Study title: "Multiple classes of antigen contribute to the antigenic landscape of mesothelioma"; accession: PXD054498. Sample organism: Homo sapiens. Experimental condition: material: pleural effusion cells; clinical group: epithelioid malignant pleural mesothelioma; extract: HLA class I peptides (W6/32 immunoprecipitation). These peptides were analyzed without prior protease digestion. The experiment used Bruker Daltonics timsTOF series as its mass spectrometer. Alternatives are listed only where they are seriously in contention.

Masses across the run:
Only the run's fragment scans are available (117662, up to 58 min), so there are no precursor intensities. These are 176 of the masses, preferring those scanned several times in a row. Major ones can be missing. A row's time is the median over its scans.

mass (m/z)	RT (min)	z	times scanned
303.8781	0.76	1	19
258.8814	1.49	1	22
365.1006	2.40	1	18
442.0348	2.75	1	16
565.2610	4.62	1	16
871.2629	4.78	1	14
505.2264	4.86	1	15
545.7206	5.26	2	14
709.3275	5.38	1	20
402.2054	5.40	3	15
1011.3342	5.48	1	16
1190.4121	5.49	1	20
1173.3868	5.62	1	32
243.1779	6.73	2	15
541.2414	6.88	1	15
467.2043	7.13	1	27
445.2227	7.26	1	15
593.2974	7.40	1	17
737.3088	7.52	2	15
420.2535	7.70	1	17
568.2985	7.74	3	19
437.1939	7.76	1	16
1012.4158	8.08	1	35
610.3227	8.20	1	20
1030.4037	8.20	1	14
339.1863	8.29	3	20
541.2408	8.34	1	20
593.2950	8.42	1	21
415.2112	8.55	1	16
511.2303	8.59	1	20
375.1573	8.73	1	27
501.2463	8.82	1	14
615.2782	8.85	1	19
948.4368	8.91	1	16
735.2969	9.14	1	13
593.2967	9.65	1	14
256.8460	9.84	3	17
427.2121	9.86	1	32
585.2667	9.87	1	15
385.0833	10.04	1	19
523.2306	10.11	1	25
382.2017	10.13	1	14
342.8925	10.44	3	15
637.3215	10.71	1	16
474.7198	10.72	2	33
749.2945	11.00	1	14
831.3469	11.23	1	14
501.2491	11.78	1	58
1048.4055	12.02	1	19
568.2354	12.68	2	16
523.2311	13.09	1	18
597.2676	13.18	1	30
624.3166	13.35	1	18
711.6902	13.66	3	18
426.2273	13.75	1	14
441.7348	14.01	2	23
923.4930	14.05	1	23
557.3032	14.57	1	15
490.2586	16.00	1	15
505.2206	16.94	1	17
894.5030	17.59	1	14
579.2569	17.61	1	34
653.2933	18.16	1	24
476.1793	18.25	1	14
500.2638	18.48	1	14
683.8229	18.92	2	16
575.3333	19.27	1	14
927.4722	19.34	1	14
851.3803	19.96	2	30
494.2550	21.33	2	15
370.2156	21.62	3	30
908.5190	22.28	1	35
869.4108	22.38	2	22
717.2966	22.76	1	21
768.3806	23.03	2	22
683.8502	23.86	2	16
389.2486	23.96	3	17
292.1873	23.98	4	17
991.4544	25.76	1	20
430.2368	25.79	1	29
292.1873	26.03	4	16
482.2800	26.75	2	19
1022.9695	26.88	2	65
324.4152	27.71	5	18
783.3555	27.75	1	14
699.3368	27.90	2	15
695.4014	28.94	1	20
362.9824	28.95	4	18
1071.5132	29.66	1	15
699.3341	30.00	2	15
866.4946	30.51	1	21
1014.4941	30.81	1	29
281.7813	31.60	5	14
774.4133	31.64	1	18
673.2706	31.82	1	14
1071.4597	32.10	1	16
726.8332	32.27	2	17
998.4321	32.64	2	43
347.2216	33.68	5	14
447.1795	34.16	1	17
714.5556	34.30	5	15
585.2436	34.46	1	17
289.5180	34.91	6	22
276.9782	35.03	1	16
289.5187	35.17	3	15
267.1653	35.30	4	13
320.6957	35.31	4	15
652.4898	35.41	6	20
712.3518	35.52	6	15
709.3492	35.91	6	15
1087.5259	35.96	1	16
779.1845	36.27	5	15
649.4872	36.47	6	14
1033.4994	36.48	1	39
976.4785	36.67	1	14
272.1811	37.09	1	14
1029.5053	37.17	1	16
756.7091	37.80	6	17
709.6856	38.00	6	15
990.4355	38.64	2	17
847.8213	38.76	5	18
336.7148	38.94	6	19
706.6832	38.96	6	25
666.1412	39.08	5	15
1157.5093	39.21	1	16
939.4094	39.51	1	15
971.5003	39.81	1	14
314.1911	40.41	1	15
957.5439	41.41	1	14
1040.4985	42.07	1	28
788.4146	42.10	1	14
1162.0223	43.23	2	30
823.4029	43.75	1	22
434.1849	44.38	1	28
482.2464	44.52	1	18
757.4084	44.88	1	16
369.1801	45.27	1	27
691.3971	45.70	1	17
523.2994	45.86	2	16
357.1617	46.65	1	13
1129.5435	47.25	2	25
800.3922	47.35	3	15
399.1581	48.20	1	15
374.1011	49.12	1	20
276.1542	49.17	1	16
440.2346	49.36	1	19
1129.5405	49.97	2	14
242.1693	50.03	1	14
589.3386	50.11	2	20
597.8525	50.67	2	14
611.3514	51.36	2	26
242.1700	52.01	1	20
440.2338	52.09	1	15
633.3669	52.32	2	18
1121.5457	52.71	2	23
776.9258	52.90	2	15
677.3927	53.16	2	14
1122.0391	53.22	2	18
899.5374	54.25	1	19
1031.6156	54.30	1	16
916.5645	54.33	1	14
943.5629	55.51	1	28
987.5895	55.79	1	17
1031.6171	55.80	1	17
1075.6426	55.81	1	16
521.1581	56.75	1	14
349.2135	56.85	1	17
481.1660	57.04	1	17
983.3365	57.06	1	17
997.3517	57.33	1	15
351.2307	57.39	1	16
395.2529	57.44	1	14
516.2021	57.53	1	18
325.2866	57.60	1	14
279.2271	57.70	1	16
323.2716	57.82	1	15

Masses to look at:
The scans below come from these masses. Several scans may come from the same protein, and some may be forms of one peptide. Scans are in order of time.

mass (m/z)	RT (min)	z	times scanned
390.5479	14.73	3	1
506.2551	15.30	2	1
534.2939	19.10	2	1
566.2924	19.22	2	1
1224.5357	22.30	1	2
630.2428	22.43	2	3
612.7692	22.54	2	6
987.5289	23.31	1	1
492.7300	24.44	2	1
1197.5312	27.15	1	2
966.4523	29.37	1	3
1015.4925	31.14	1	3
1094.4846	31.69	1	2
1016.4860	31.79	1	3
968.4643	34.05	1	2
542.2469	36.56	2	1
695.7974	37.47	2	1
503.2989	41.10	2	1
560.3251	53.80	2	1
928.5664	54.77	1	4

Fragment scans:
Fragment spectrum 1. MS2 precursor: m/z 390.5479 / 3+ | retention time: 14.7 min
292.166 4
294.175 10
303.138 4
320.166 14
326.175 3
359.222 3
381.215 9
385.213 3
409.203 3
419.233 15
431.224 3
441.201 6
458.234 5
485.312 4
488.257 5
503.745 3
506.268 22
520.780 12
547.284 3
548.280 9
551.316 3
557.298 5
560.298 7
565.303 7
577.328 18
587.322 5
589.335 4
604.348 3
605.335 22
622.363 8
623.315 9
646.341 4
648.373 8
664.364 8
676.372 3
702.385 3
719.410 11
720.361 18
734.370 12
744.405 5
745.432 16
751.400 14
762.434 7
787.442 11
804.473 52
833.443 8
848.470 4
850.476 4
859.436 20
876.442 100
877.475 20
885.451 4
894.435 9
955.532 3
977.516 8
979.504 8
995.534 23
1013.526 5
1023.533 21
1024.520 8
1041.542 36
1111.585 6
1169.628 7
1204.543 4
Sequence: RYVSVRDFK [high, 99%]
Source protein: Activated RNA polymerase II transcriptional coactivator p15 (SUB1, P53999)
Explained peaks: 876.44 = b7 | 995.53 = y8-18 | 605.34 = b5 | 506.27 = b4 | 1023.53 = b8 | 859.44 = b7-17 | 419.23 = b3 | 751.40 = y6 | 320.17 = b2 | 734.37 = y6-17 | 294.18 = y2 | 381.22 = b6^2 | 548.28 = y4-17 | 1024.52 = b8 iso1 | 833.44 = y7-17 | 664.36 = y5 | 565.30 = y4 | 1169.63 = precursor | 587.32 = b5-18 | 744.41 = b6-17 | 1013.53 = y8 | 488.26 = b4-18 | 458.23 = int SVRD | 850.48 = y7 | 292.17 = a2 | 303.14 = b2-17 | 646.34 = y5-18 | 848.47 = a7 | 503.75 = b8-17^2 | 409.20 = y3 | 547.28 = y4-18

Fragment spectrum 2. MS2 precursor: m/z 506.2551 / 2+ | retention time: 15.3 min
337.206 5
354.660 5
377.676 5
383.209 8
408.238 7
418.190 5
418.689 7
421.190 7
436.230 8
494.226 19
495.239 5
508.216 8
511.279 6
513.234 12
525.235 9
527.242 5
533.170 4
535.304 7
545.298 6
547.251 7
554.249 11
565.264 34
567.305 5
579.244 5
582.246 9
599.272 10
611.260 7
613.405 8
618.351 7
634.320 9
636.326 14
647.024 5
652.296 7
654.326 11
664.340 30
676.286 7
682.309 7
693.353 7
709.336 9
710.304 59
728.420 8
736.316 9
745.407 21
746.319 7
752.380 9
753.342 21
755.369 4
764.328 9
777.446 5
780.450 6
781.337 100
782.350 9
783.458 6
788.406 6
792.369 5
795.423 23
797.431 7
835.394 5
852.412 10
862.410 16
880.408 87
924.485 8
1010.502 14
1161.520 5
Sequence: SEEVHQAVL [high, 98%]
Source protein: DIS3-like exonuclease 2 (DIS3L2, Q8IYB7)
Explained peaks: 781.34 = b7 | 880.41 = b8 | 710.30 = b6 | 795.42 = y7 | 753.34 = a7 | 494.23 = int EVHQ | 862.41 = b8-18 | 554.25 = a5 | 852.41 = a8 | 782.35 = b7 iso1 | 764.33 = b7-17 | 582.25 = b5 | 436.23 = int VHQA | 924.49 = y8 | 682.31 = a6

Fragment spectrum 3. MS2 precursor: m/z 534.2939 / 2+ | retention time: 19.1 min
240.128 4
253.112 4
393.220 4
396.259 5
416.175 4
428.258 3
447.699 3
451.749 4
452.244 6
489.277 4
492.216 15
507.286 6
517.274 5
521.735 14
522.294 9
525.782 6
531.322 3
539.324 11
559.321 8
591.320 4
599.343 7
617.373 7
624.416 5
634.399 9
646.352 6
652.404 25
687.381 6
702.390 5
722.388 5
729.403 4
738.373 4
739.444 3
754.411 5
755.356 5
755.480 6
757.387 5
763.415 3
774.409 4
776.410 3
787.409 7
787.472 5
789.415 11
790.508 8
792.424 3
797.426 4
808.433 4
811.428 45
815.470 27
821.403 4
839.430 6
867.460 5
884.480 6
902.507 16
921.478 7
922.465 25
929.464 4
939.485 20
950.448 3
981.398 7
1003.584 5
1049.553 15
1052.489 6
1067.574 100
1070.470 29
Sequence: KQGPKIYSF [high, 99%]
Source protein: ATP-dependent RNA helicase DHX29 (DHX29, Q7Z478)
Explained peaks: 1067.57 = precursor | 811.43 = y7 | 815.47 = b7 | 652.40 = b6 | 922.47 = y8-17 | 939.49 = y8 | 902.51 = b8 | 539.32 = b5 | 634.40 = b6-18 | 522.29 = b5-17 | 921.48 = y8-18 | 884.48 = b8-18 | 525.78 = precursor-17^2 | 624.42 = a6 | 396.26 = int GPKI | 787.47 = a7 | 754.41 = y6 | 416.18 = y3 | 451.75 = b8^2 | 253.11 = y2 | 393.22 = b4-18 | 240.13 = b2-17

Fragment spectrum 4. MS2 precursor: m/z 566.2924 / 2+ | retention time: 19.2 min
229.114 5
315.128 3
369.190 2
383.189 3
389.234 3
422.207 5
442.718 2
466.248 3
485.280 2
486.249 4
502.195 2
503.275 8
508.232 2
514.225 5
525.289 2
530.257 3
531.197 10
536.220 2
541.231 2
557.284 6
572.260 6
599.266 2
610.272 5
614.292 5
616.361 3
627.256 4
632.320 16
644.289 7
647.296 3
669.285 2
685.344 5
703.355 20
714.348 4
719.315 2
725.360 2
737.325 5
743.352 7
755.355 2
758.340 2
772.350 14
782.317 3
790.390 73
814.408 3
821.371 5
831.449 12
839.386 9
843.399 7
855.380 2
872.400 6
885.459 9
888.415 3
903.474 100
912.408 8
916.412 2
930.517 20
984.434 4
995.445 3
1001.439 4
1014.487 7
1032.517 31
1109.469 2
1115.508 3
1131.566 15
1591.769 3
Sequence: VELSAENEKL [high, 99%]
Source protein: CCAAT/enhancer-binding protein delta (CEBPD, P49716)
Explained peaks: 903.47 = y8 | 790.39 = y7 | 1032.52 = y9 | 703.36 = y6 | 632.32 = y5 | 1131.57 = precursor | 885.46 = y8-18 | 503.28 = y4 | 1014.49 = y9-18 | 743.35 = b7 | 872.40 = b8 | 557.28 = precursor-18^2 | 229.11 = b2 | 685.34 = y6-18 | 486.25 = y4-17 | 315.13 = int AEN | 389.23 = y3 | 855.38 = b8-17

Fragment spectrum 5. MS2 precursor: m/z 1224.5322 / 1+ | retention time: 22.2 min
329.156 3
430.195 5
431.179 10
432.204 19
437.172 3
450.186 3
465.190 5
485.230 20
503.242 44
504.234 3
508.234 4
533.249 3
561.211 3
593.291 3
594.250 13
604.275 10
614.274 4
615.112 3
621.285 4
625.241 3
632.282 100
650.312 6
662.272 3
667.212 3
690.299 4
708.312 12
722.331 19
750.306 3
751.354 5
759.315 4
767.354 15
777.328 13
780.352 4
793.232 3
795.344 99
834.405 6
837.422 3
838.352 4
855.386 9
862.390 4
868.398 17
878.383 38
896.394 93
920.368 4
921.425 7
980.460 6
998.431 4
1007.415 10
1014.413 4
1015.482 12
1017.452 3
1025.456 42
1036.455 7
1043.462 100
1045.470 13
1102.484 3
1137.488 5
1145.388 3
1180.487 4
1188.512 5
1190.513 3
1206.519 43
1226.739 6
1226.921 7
Sequence: STDKAEYTFY [high, 99%]
Source protein: Recombining binding protein suppressor of hairless (RBPJ, Q06330)
Explained peaks: 1043.46 = b9 | 632.28 = b6 | 795.34 = b7 | 896.39 = b8 | 503.24 = b5 | 1206.52 = precursor-18 | 1025.46 = b9-18 | 878.38 = b8-18 | 485.23 = b5-18 | 432.20 = b4 | 868.40 = a8 | 767.35 = a7 | 777.33 = b7-18 | 921.43 = y7 | 1036.46 = y8 | 1137.49 = y9 | 430.20 = y3 | 465.19 = int AEYT | 614.27 = b6-18

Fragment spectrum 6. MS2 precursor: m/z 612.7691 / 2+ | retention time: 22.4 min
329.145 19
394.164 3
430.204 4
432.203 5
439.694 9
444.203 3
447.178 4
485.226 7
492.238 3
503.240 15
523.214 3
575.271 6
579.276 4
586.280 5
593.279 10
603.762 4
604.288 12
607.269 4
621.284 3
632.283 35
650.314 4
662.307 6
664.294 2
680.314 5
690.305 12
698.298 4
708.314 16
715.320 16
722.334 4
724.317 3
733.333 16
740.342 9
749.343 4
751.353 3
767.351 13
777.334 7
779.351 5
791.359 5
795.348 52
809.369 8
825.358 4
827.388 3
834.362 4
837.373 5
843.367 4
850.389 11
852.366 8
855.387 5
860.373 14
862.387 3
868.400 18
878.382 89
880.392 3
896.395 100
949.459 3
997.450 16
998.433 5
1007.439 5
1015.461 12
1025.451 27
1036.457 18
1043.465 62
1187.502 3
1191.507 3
The same neutral mass as scan 5, in a different charge state and at about the same time. Shared peaks include that scan's b4, b5, b6, b7, b8, b9, y3 and y8.
Sequence: STDKAEYTFY [high, 99%]
Source protein: Recombining binding protein suppressor of hairless (RBPJ, Q06330)
Explained peaks: 896.40 = b8 | 878.38 = b8-18 | 1043.47 = b9 | 795.35 = b7 | 632.28 = b6 | 1025.45 = b9-18 | 329.15 = y2 | 868.40 = a8 | 1036.46 = y8 | 503.24 = b5 | 767.35 = a7 | 604.29 = a6 | 1015.46 = a9 | 439.69 = b8-18^2 | 777.33 = b7-18 | 485.23 = b5-18 | 432.20 = b4 | 430.20 = y3 | 603.76 = precursor-18^2 | 394.16 = int EYT | 492.24 = int KAEY | 444.20 = int DKAE

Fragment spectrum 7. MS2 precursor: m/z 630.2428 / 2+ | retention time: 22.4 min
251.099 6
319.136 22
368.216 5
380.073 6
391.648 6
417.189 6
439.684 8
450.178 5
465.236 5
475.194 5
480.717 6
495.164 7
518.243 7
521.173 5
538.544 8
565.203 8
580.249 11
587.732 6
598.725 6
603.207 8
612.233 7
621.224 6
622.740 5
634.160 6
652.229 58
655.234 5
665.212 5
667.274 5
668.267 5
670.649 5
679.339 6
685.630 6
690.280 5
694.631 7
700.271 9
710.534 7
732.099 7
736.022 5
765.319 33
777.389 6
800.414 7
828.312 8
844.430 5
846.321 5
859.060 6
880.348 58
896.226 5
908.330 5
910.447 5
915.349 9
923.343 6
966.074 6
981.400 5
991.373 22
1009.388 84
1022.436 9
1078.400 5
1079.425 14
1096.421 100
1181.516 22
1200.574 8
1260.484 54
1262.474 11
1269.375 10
Sequence: YSEDLSDMHY [high, 99%]
Source protein: Intraflagellar transport protein 122 homolog (IFT122, Q9HBG6)
Explained peaks: 1096.42 = y9 | 1009.39 = y8 | 880.35 = y7 | 652.23 = y5 | 765.32 = y6 | 319.14 = y2 | 991.37 = y8-18 | 565.20 = y4 | 495.16 = b4 | 923.34 = b8-18 | 251.10 = b2 | 621.22 = precursor-18^2 | 1078.40 = b9 | 450.18 = y3

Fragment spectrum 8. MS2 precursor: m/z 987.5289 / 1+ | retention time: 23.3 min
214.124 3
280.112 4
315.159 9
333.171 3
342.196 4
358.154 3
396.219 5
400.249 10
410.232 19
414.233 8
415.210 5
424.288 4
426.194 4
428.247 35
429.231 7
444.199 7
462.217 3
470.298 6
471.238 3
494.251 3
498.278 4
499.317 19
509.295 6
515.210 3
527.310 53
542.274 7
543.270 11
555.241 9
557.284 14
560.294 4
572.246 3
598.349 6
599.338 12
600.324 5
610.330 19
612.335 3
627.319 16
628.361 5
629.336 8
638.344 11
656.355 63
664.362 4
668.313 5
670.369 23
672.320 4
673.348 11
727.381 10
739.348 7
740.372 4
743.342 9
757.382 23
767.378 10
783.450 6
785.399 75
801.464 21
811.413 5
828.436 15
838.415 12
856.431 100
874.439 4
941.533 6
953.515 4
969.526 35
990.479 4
Sequence: GEKLVEEAL [fairly high, 90%]; else GEKVLEEAL [very low, 10%]
Source protein: Interferon-induced protein with tetratricopeptide repeats 2 (IFIT2, P09913)
Explained peaks (first sequence): 856.43 = b8 | 785.40 = b7 | 656.36 = b6 | 527.31 = b5 | 969.53 = precursor-18 | 428.25 = b4 | 801.46 = y7 | 499.32 = a5 | 410.23 = b4-18 | 828.44 = a8 | 838.42 = b8-18 | 638.34 = b6-18 | 400.25 = a4 | 767.38 = b7-18 | 315.16 = b3 | 542.27 = y5-18 | 509.30 = b5-18 | 470.30 = int EKLV | 783.45 = y7-18 | 628.36 = a6 | 342.20 = int LVE | 560.29 = y5 | 471.24 = int LVEE | 358.15 = int VEE

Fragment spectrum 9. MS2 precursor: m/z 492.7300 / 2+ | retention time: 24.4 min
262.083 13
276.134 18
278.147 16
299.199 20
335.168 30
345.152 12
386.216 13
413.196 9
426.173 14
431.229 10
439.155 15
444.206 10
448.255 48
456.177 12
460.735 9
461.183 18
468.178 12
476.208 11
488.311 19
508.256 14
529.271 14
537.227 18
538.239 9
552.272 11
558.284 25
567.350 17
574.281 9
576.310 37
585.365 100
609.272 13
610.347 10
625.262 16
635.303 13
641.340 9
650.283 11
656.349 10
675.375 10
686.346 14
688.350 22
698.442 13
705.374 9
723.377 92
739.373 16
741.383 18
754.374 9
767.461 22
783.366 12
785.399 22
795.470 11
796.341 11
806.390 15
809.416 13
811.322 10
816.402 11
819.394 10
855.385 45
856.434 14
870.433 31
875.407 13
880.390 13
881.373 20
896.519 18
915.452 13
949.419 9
Sequence: NM[+15.9949]FQIGKM [high, 99%]
Source protein: Activated RNA polymerase II transcriptional coactivator p15 (SUB1, P53999)
Explained peaks: 723.38 = y6 | 448.26 = y4 | 576.31 = y5 | 870.43 = y7 | 335.17 = y3 | 299.20 = int IGK | 537.23 = b4 | 278.15 = y2 | 262.08 = b2 | 345.15 = b3-64 | 650.28 = b5 | 431.23 = y4-17 | 538.24 = b4 iso1 | 460.74 = precursor-64^2

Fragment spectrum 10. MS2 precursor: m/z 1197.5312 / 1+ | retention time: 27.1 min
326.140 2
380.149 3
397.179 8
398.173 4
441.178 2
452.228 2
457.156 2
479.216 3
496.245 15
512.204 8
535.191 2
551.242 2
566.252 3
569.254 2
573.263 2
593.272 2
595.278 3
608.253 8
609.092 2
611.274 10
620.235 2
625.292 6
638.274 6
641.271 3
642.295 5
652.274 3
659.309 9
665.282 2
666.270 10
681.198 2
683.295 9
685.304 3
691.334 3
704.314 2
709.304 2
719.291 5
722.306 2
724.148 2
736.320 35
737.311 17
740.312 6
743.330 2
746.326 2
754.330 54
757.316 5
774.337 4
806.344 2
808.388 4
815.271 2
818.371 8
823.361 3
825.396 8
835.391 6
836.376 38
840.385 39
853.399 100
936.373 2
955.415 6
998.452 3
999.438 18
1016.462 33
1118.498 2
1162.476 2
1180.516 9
Sequence: ELDPNNAVYY [high, 99%]
Source protein: Small glutamine-rich tetratricopeptide repeat-containing protein beta (SGTB, Q96EQ0)
Explained peaks: 853.40 = b8 | 754.33 = b7 | 840.39 = y7 | 836.38 = b8-17 | 736.32 = b7-18 | 1016.46 = b9 | 999.44 = b9-17 | 737.31 = b7-17 | 496.25 = int PNNAV | 666.27 = b6-17 | 1180.52 = precursor-17 | 659.31 = int PNNAVY | 683.30 = b6 | 397.18 = int PNNA | 825.40 = a8 | 955.42 = y8 | 835.39 = b8-18 | 823.36 = y7-17 | 998.45 = b9-18 | 665.28 = b6-18 | 569.25 = b5 | 743.33 = y6 | 326.14 = int PNN | 551.24 = b5-18

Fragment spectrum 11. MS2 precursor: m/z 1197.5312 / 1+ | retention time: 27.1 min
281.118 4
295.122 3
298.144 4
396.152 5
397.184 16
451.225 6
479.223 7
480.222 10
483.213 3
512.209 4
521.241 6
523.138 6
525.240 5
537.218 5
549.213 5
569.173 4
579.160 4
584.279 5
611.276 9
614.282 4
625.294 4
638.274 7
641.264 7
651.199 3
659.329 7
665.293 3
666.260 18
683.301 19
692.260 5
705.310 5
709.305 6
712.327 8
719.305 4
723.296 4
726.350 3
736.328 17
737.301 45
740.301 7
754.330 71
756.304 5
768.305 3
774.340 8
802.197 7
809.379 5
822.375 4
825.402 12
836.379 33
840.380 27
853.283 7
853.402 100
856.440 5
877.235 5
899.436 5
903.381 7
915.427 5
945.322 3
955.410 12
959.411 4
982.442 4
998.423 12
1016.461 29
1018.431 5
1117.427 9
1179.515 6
The same precursor as scan 10 and at about the same time. Recurring here: scan 10's b6, b7, b8, b9, y7 and y8.
Sequence: ELDPNNAVYY [high, 99%]
Source protein: Small glutamine-rich tetratricopeptide repeat-containing protein beta (SGTB, Q96EQ0)
Explained peaks: 853.40 = b8 | 754.33 = b7 | 737.30 = b7-17 | 836.38 = b8-17 | 1016.46 = b9 | 840.38 = y7 | 683.30 = b6 | 666.26 = b6-17 | 736.33 = b7-18 | 397.18 = int PNNA | 955.41 = y8 | 825.40 = a8 | 1179.52 = precursor-18 | 665.29 = b6-18

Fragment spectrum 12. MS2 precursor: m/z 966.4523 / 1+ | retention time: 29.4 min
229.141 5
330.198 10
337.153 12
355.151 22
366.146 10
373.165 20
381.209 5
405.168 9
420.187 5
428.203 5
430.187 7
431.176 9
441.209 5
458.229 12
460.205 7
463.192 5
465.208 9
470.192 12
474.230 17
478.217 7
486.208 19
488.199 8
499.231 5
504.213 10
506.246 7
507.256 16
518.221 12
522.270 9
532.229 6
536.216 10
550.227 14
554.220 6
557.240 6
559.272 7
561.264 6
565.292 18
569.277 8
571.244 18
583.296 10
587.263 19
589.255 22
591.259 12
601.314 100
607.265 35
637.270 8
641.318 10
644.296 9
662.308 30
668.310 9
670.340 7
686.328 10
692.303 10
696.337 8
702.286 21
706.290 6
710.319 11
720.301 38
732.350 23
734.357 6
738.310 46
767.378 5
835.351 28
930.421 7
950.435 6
Sequence: YAMPSSTPL [fairly high, 90%]; else FAM[+15.9949]PSSTPL [very low, 5%]
Source protein: B-cell CLL/lymphoma 9-like protein (BCL9L, Q86UU0)
Explained peaks (first sequence): 601.31 = y6 | 738.31 = b7 | 720.30 = b7-18 | 835.35 = b8 | 732.35 = y7 | 373.17 = int PSST | 550.23 = b5 | 710.32 = a7 | 366.15 = b3 | 330.20 = y3 | 583.30 = y6-18 | 637.27 = b6 | 532.23 = b5-18 | 463.19 = b4
Probable second peptide in the scan: ESDVGVVVY, 1+, precursor 966.47. Ions: 431.18 = b4 | 488.20 = b5 | 587.26 = b6 | 686.33 = b7

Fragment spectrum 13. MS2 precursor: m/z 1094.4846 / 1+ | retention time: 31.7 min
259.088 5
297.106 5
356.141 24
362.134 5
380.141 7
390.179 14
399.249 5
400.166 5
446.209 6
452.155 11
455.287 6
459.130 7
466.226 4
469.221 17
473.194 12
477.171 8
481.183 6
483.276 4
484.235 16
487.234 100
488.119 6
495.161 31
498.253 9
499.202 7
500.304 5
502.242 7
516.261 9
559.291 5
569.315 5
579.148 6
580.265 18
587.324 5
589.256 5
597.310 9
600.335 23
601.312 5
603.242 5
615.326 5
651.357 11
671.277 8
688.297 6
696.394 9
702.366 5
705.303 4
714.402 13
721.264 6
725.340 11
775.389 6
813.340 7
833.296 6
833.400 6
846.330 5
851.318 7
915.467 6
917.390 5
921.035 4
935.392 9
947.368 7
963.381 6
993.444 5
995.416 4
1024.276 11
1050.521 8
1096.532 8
Sequence: YESDIPEEL [high, 99%]
Source protein: DIS3-like exonuclease 2 (DIS3L2, Q8IYB7)
Explained peaks: 487.23 = y4 | 495.16 = b4 | 356.14 = int PEE | 469.22 = y4-18 | 390.18 = y3 | 935.39 = a8 | 380.14 = b3 | 963.38 = b8 | 705.30 = b6

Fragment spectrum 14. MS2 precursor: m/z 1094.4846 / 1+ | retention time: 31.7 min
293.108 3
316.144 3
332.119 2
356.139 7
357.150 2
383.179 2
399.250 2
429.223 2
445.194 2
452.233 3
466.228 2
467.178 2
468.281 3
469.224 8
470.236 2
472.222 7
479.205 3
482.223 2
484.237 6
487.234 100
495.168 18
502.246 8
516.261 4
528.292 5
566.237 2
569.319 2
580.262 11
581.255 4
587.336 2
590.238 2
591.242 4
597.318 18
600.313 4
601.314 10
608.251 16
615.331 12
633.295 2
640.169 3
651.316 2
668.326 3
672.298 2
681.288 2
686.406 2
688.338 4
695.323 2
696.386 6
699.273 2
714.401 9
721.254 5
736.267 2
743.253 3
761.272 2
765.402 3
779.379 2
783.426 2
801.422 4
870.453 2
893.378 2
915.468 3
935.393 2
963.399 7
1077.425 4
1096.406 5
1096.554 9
The same precursor as scan 13 and at about the same time. Recurring here: that scan's b4, b8 and y4.
Sequence: YESDIPEEL [high, 99%]
Source protein: DIS3-like exonuclease 2 (DIS3L2, Q8IYB7)
Explained peaks: 487.23 = y4 | 495.17 = b4 | 608.25 = b5 | 580.26 = a5 | 469.22 = y4-18 | 356.14 = int PEE | 963.40 = b8 | 1077.43 = precursor-17 | 600.31 = y5 | 316.14 = int SDI | 293.11 = b2 | 590.24 = b5-18 | 445.19 = int ESDI | 467.18 = a4 | 935.39 = a8

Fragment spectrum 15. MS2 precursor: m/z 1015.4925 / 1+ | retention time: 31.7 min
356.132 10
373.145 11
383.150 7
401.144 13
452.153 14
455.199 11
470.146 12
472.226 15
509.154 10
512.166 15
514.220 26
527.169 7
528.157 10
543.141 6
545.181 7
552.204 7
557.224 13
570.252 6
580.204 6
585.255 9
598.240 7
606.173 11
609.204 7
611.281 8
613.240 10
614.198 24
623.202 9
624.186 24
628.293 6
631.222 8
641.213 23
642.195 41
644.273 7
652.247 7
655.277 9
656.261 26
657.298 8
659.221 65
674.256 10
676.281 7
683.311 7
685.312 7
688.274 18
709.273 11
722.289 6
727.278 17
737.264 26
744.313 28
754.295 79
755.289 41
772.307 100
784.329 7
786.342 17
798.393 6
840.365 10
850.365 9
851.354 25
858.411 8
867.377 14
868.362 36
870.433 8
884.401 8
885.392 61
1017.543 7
Sequence: EENDGNIIL-[-0.9840] [high, 99%]
Source protein: Liprin-beta-1 (PPFIBP1, Q86W92)
Explained peaks: 772.31 = b7 | 754.30 = b7-18 | 659.22 = b6 | 885.39 = b8 | 755.29 = b7-17 | 642.20 = b6-17 | 868.36 = b8-17 | 744.31 = a7 | 641.21 = b6-18 | 867.38 = b8-18 | 401.14 = int NDGN | 470.15 = b4-18 | 528.16 = b5-17 | 631.22 = a6 | 527.17 = b5-18 | 545.18 = b5

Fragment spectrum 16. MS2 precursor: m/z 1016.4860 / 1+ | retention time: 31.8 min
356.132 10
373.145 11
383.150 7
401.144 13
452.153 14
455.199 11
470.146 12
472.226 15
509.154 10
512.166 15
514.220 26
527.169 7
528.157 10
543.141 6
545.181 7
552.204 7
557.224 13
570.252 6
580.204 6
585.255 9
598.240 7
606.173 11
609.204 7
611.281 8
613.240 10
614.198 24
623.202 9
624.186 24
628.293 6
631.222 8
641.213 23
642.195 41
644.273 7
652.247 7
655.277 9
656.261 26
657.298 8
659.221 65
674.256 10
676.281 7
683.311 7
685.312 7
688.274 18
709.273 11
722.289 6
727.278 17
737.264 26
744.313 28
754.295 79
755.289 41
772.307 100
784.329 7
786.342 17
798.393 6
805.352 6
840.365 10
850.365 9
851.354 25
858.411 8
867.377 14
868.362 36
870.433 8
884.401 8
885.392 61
Against scan 15, the neutral mass is about 0.99 Da heavier. Shared peaks include scan 15's b5, b6, b7 and b8.
Sequence: EENDGNIIL [high, 99%]
Source protein: Liprin-beta-1 (PPFIBP1, Q86W92)
Explained peaks: 772.31 = b7 | 754.30 = b7-18 | 659.22 = b6 | 885.39 = b8 | 755.29 = b7-17 | 642.20 = b6-17 | 868.36 = b8-17 | 744.31 = a7 | 641.21 = b6-18 | 867.38 = b8-18 | 401.14 = int NDGN | 470.15 = b4-18 | 528.16 = b5-17 | 631.22 = a6 | 527.17 = b5-18 | 545.18 = b5

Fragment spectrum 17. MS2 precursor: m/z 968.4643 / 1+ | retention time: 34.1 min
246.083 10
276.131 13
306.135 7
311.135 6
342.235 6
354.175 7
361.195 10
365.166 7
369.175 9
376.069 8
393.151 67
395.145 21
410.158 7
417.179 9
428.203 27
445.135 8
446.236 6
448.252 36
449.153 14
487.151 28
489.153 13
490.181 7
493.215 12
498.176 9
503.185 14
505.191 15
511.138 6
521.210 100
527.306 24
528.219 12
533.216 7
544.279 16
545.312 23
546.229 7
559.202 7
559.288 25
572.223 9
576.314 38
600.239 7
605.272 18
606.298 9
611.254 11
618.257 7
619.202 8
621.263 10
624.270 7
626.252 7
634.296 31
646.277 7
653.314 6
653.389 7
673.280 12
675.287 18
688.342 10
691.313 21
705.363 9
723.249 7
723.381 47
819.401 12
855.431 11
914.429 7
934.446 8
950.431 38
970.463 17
Compared with scan 9, this peptide measures about 15.99 Da lighter. Recurring here: that scan's y4, y5 and y6. Moved by the same mass: that scan's b5 to 634.30.
Sequence: NMFQIGKM [high, 99%]
Source protein: Activated RNA polymerase II transcriptional coactivator p15 (SUB1, P53999)
Explained peaks: 521.21 = b4 | 393.15 = b3 | 723.38 = y6 | 950.43 = precursor-18 | 576.31 = y5 | 448.25 = y4 | 634.30 = b5 | 559.29 = y5-17 | 691.31 = b6 | 503.19 = b4-18 | 276.13 = int FQ | 493.22 = a4 | 819.40 = b7 | 673.28 = b6-18 | 246.08 = b2 | 606.30 = a5 | 365.17 = a3 | 446.24 = int FQIG

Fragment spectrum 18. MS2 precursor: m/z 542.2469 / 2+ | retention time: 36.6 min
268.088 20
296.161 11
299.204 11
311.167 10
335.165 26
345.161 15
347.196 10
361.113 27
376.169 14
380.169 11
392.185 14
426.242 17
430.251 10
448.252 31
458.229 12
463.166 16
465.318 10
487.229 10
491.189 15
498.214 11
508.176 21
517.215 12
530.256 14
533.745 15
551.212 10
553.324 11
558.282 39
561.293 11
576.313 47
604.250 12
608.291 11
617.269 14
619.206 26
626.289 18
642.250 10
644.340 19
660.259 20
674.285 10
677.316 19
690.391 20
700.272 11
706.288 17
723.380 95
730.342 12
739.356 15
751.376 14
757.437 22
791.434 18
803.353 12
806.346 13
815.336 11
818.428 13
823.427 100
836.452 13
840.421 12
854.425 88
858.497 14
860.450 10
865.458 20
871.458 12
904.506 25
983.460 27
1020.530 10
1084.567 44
Relative to scan 17, the neutral mass is about 115.02 Da heavier. Recurring here: scan 17's y4, y5 and y6. Moved by the same mass: scan 17's b2 to 361.11 (b3 here), b3 to 508.18 (b4 here), b6 to 806.35 (b7 here).
Sequence: DNMFQIGKM [high, 99%]
Source protein: Activated RNA polymerase II transcriptional coactivator p15 (SUB1, P53999)
Explained peaks: 723.38 = y6 | 854.43 = y7 | 576.31 = y5 | 448.25 = y4 | 361.11 = b3 | 335.17 = y3 | 619.21 = b5-17 | 508.18 = b4 | 533.75 = precursor-17^2 | 806.35 = b7 | 299.20 = int IGK

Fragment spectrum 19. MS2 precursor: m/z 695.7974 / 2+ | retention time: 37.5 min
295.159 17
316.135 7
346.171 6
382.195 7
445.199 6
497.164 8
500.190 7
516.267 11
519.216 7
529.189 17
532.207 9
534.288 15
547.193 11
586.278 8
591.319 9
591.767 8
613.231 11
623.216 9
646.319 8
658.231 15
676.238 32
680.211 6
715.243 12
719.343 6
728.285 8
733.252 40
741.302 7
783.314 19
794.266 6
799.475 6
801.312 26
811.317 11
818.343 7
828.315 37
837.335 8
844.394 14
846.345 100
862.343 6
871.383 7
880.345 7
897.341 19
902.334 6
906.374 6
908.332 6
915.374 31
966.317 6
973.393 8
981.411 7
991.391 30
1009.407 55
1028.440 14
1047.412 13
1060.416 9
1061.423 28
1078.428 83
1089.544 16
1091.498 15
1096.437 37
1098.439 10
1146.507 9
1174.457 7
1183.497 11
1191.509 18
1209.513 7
Sequence: STDDQEGLYSLY [high, 99%]
Source protein: Protein GPR107 (GPR107, Q5VW38)
Explained peaks: 846.35 = b8 | 1078.43 = b10-18 | 1009.41 = b9 | 733.25 = b7 | 828.32 = b8-18 | 1096.44 = b10 | 676.24 = b6 | 991.39 = b9-18 | 1191.51 = b11-18 | 529.19 = b5-18 | 295.16 = y2 | 658.23 = b6-18 | 844.39 = y7 | 715.24 = b7-18 | 547.19 = b5 | 818.34 = a8 | 382.20 = y3 | 981.41 = a9 | 1209.51 = b11

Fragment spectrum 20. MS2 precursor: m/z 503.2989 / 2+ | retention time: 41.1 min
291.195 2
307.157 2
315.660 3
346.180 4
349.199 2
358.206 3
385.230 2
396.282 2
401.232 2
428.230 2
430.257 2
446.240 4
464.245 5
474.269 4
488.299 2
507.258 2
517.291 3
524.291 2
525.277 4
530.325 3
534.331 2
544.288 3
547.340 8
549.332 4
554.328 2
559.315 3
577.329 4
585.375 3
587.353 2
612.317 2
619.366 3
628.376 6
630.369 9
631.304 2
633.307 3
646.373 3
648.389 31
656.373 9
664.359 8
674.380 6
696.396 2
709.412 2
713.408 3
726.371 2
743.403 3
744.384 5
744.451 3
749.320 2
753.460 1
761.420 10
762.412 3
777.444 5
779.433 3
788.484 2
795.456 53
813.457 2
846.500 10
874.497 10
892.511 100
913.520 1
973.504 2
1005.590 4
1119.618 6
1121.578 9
Sequence: LPFTKSLSL [fairly high, 90%]; else LPFTKSSLL [very low, 10%]
Source protein: Protein GPR107 (GPR107, Q5VW38)
Explained peaks (first sequence): 892.51 = y8 | 795.46 = y7 | 648.39 = y6 | 874.50 = b8 | 846.50 = a8 | 656.37 = b6-18 | 630.37 = y6-18 | 547.34 = y5 | 674.38 = b6 | 777.44 = y7-18 | 464.25 = int FTKS | 474.27 = int PFTK | 1005.59 = precursor | 358.21 = b3 | 430.26 = int TKSL | 587.35 = b5 | 385.23 = b7-18^2 | 401.23 = y4-18

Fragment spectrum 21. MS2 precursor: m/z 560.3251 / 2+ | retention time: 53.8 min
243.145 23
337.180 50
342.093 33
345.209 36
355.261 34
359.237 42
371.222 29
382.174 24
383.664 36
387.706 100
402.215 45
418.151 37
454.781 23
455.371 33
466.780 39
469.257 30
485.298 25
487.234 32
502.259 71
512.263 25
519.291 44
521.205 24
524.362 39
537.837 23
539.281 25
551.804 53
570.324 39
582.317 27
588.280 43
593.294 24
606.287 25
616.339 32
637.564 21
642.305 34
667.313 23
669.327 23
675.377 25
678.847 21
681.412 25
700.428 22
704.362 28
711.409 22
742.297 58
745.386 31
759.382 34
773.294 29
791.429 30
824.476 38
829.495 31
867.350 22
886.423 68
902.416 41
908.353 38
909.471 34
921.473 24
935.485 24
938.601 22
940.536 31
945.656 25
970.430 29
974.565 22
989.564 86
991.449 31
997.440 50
Sequence: none found

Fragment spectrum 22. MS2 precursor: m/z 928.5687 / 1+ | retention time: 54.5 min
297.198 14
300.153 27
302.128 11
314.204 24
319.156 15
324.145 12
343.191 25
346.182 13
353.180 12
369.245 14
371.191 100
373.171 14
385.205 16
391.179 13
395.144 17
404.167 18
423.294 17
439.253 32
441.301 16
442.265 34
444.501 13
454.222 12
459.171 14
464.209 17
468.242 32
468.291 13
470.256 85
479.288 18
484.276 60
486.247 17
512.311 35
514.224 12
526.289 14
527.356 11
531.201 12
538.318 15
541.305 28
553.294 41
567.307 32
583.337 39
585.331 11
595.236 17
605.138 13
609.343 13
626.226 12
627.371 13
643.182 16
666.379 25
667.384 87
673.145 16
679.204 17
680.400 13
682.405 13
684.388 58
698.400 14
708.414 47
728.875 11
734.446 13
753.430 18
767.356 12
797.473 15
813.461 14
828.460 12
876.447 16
Sequence: LQEVLTLL [medium, 75%]; else AEAVVLTLL [very low, 15%]
Explained peaks (first sequence): 371.19 = b3 | 470.26 = b4 | 684.39 = b6 | 583.34 = b5 | 442.27 = a4 | 343.19 = a3 | 666.38 = b6-18 | 314.20 = int VLT | 441.30 = y4-18 | 797.47 = b7

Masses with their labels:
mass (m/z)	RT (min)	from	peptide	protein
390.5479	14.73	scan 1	RYVSVRDFK	SUB1
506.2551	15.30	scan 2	SEEVHQAVL	DIS3L2
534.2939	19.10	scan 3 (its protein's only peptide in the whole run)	KQGPKIYSF	DHX29 (rests on one peptide)
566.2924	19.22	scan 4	VELSAENEKL	CEBPD
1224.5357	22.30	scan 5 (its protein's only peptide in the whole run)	STDKAEYTFY	RBPJ (rests on one peptide)
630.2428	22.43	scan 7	YSEDLSDMHY	IFT122
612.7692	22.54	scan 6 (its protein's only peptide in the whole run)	STDKAEYTFY	RBPJ (rests on one peptide)
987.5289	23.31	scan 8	GEKLVEEAL	IFIT2
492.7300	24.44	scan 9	NM[+15.9949]FQIGKM	SUB1
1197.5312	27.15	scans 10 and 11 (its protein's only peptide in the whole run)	ELDPNNAVYY	SGTB (rests on one peptide)
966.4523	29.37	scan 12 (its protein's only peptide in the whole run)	YAMPSSTPL	BCL9L (rests on one peptide)
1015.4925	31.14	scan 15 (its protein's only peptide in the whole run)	EENDGNIIL-[-0.9840]	PPFIBP1 (rests on one peptide)
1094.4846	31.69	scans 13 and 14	YESDIPEEL	DIS3L2
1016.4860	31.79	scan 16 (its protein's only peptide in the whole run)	EENDGNIIL	PPFIBP1 (rests on one peptide)
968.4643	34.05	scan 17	NMFQIGKM	SUB1
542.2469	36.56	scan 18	DNMFQIGKM	SUB1
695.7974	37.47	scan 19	STDDQEGLYSLY	GPR107
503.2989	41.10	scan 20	LPFTKSLSL	GPR107
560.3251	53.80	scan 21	no label	-
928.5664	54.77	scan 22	LQEVLTLL (uncertain)	-

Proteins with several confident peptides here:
- Scans 1, 9, 17 and 18: 3 peptides of Activated RNA polymerase II transcriptional coactivator p15 (SUB1, P53999). These scans cover residues 61-78 of its 127 residues.
- Scans 2, 13 and 14: 2 peptides of DIS3-like exonuclease 2 (DIS3L2, Q8IYB7). These scans cover residues 137-145 and 522-530 of its 885 residues.
- Scans 19 and 20: 2 peptides of Protein GPR107 (GPR107, Q5VW38). These scans cover residues 213-224 and 301-309 of its 600 residues.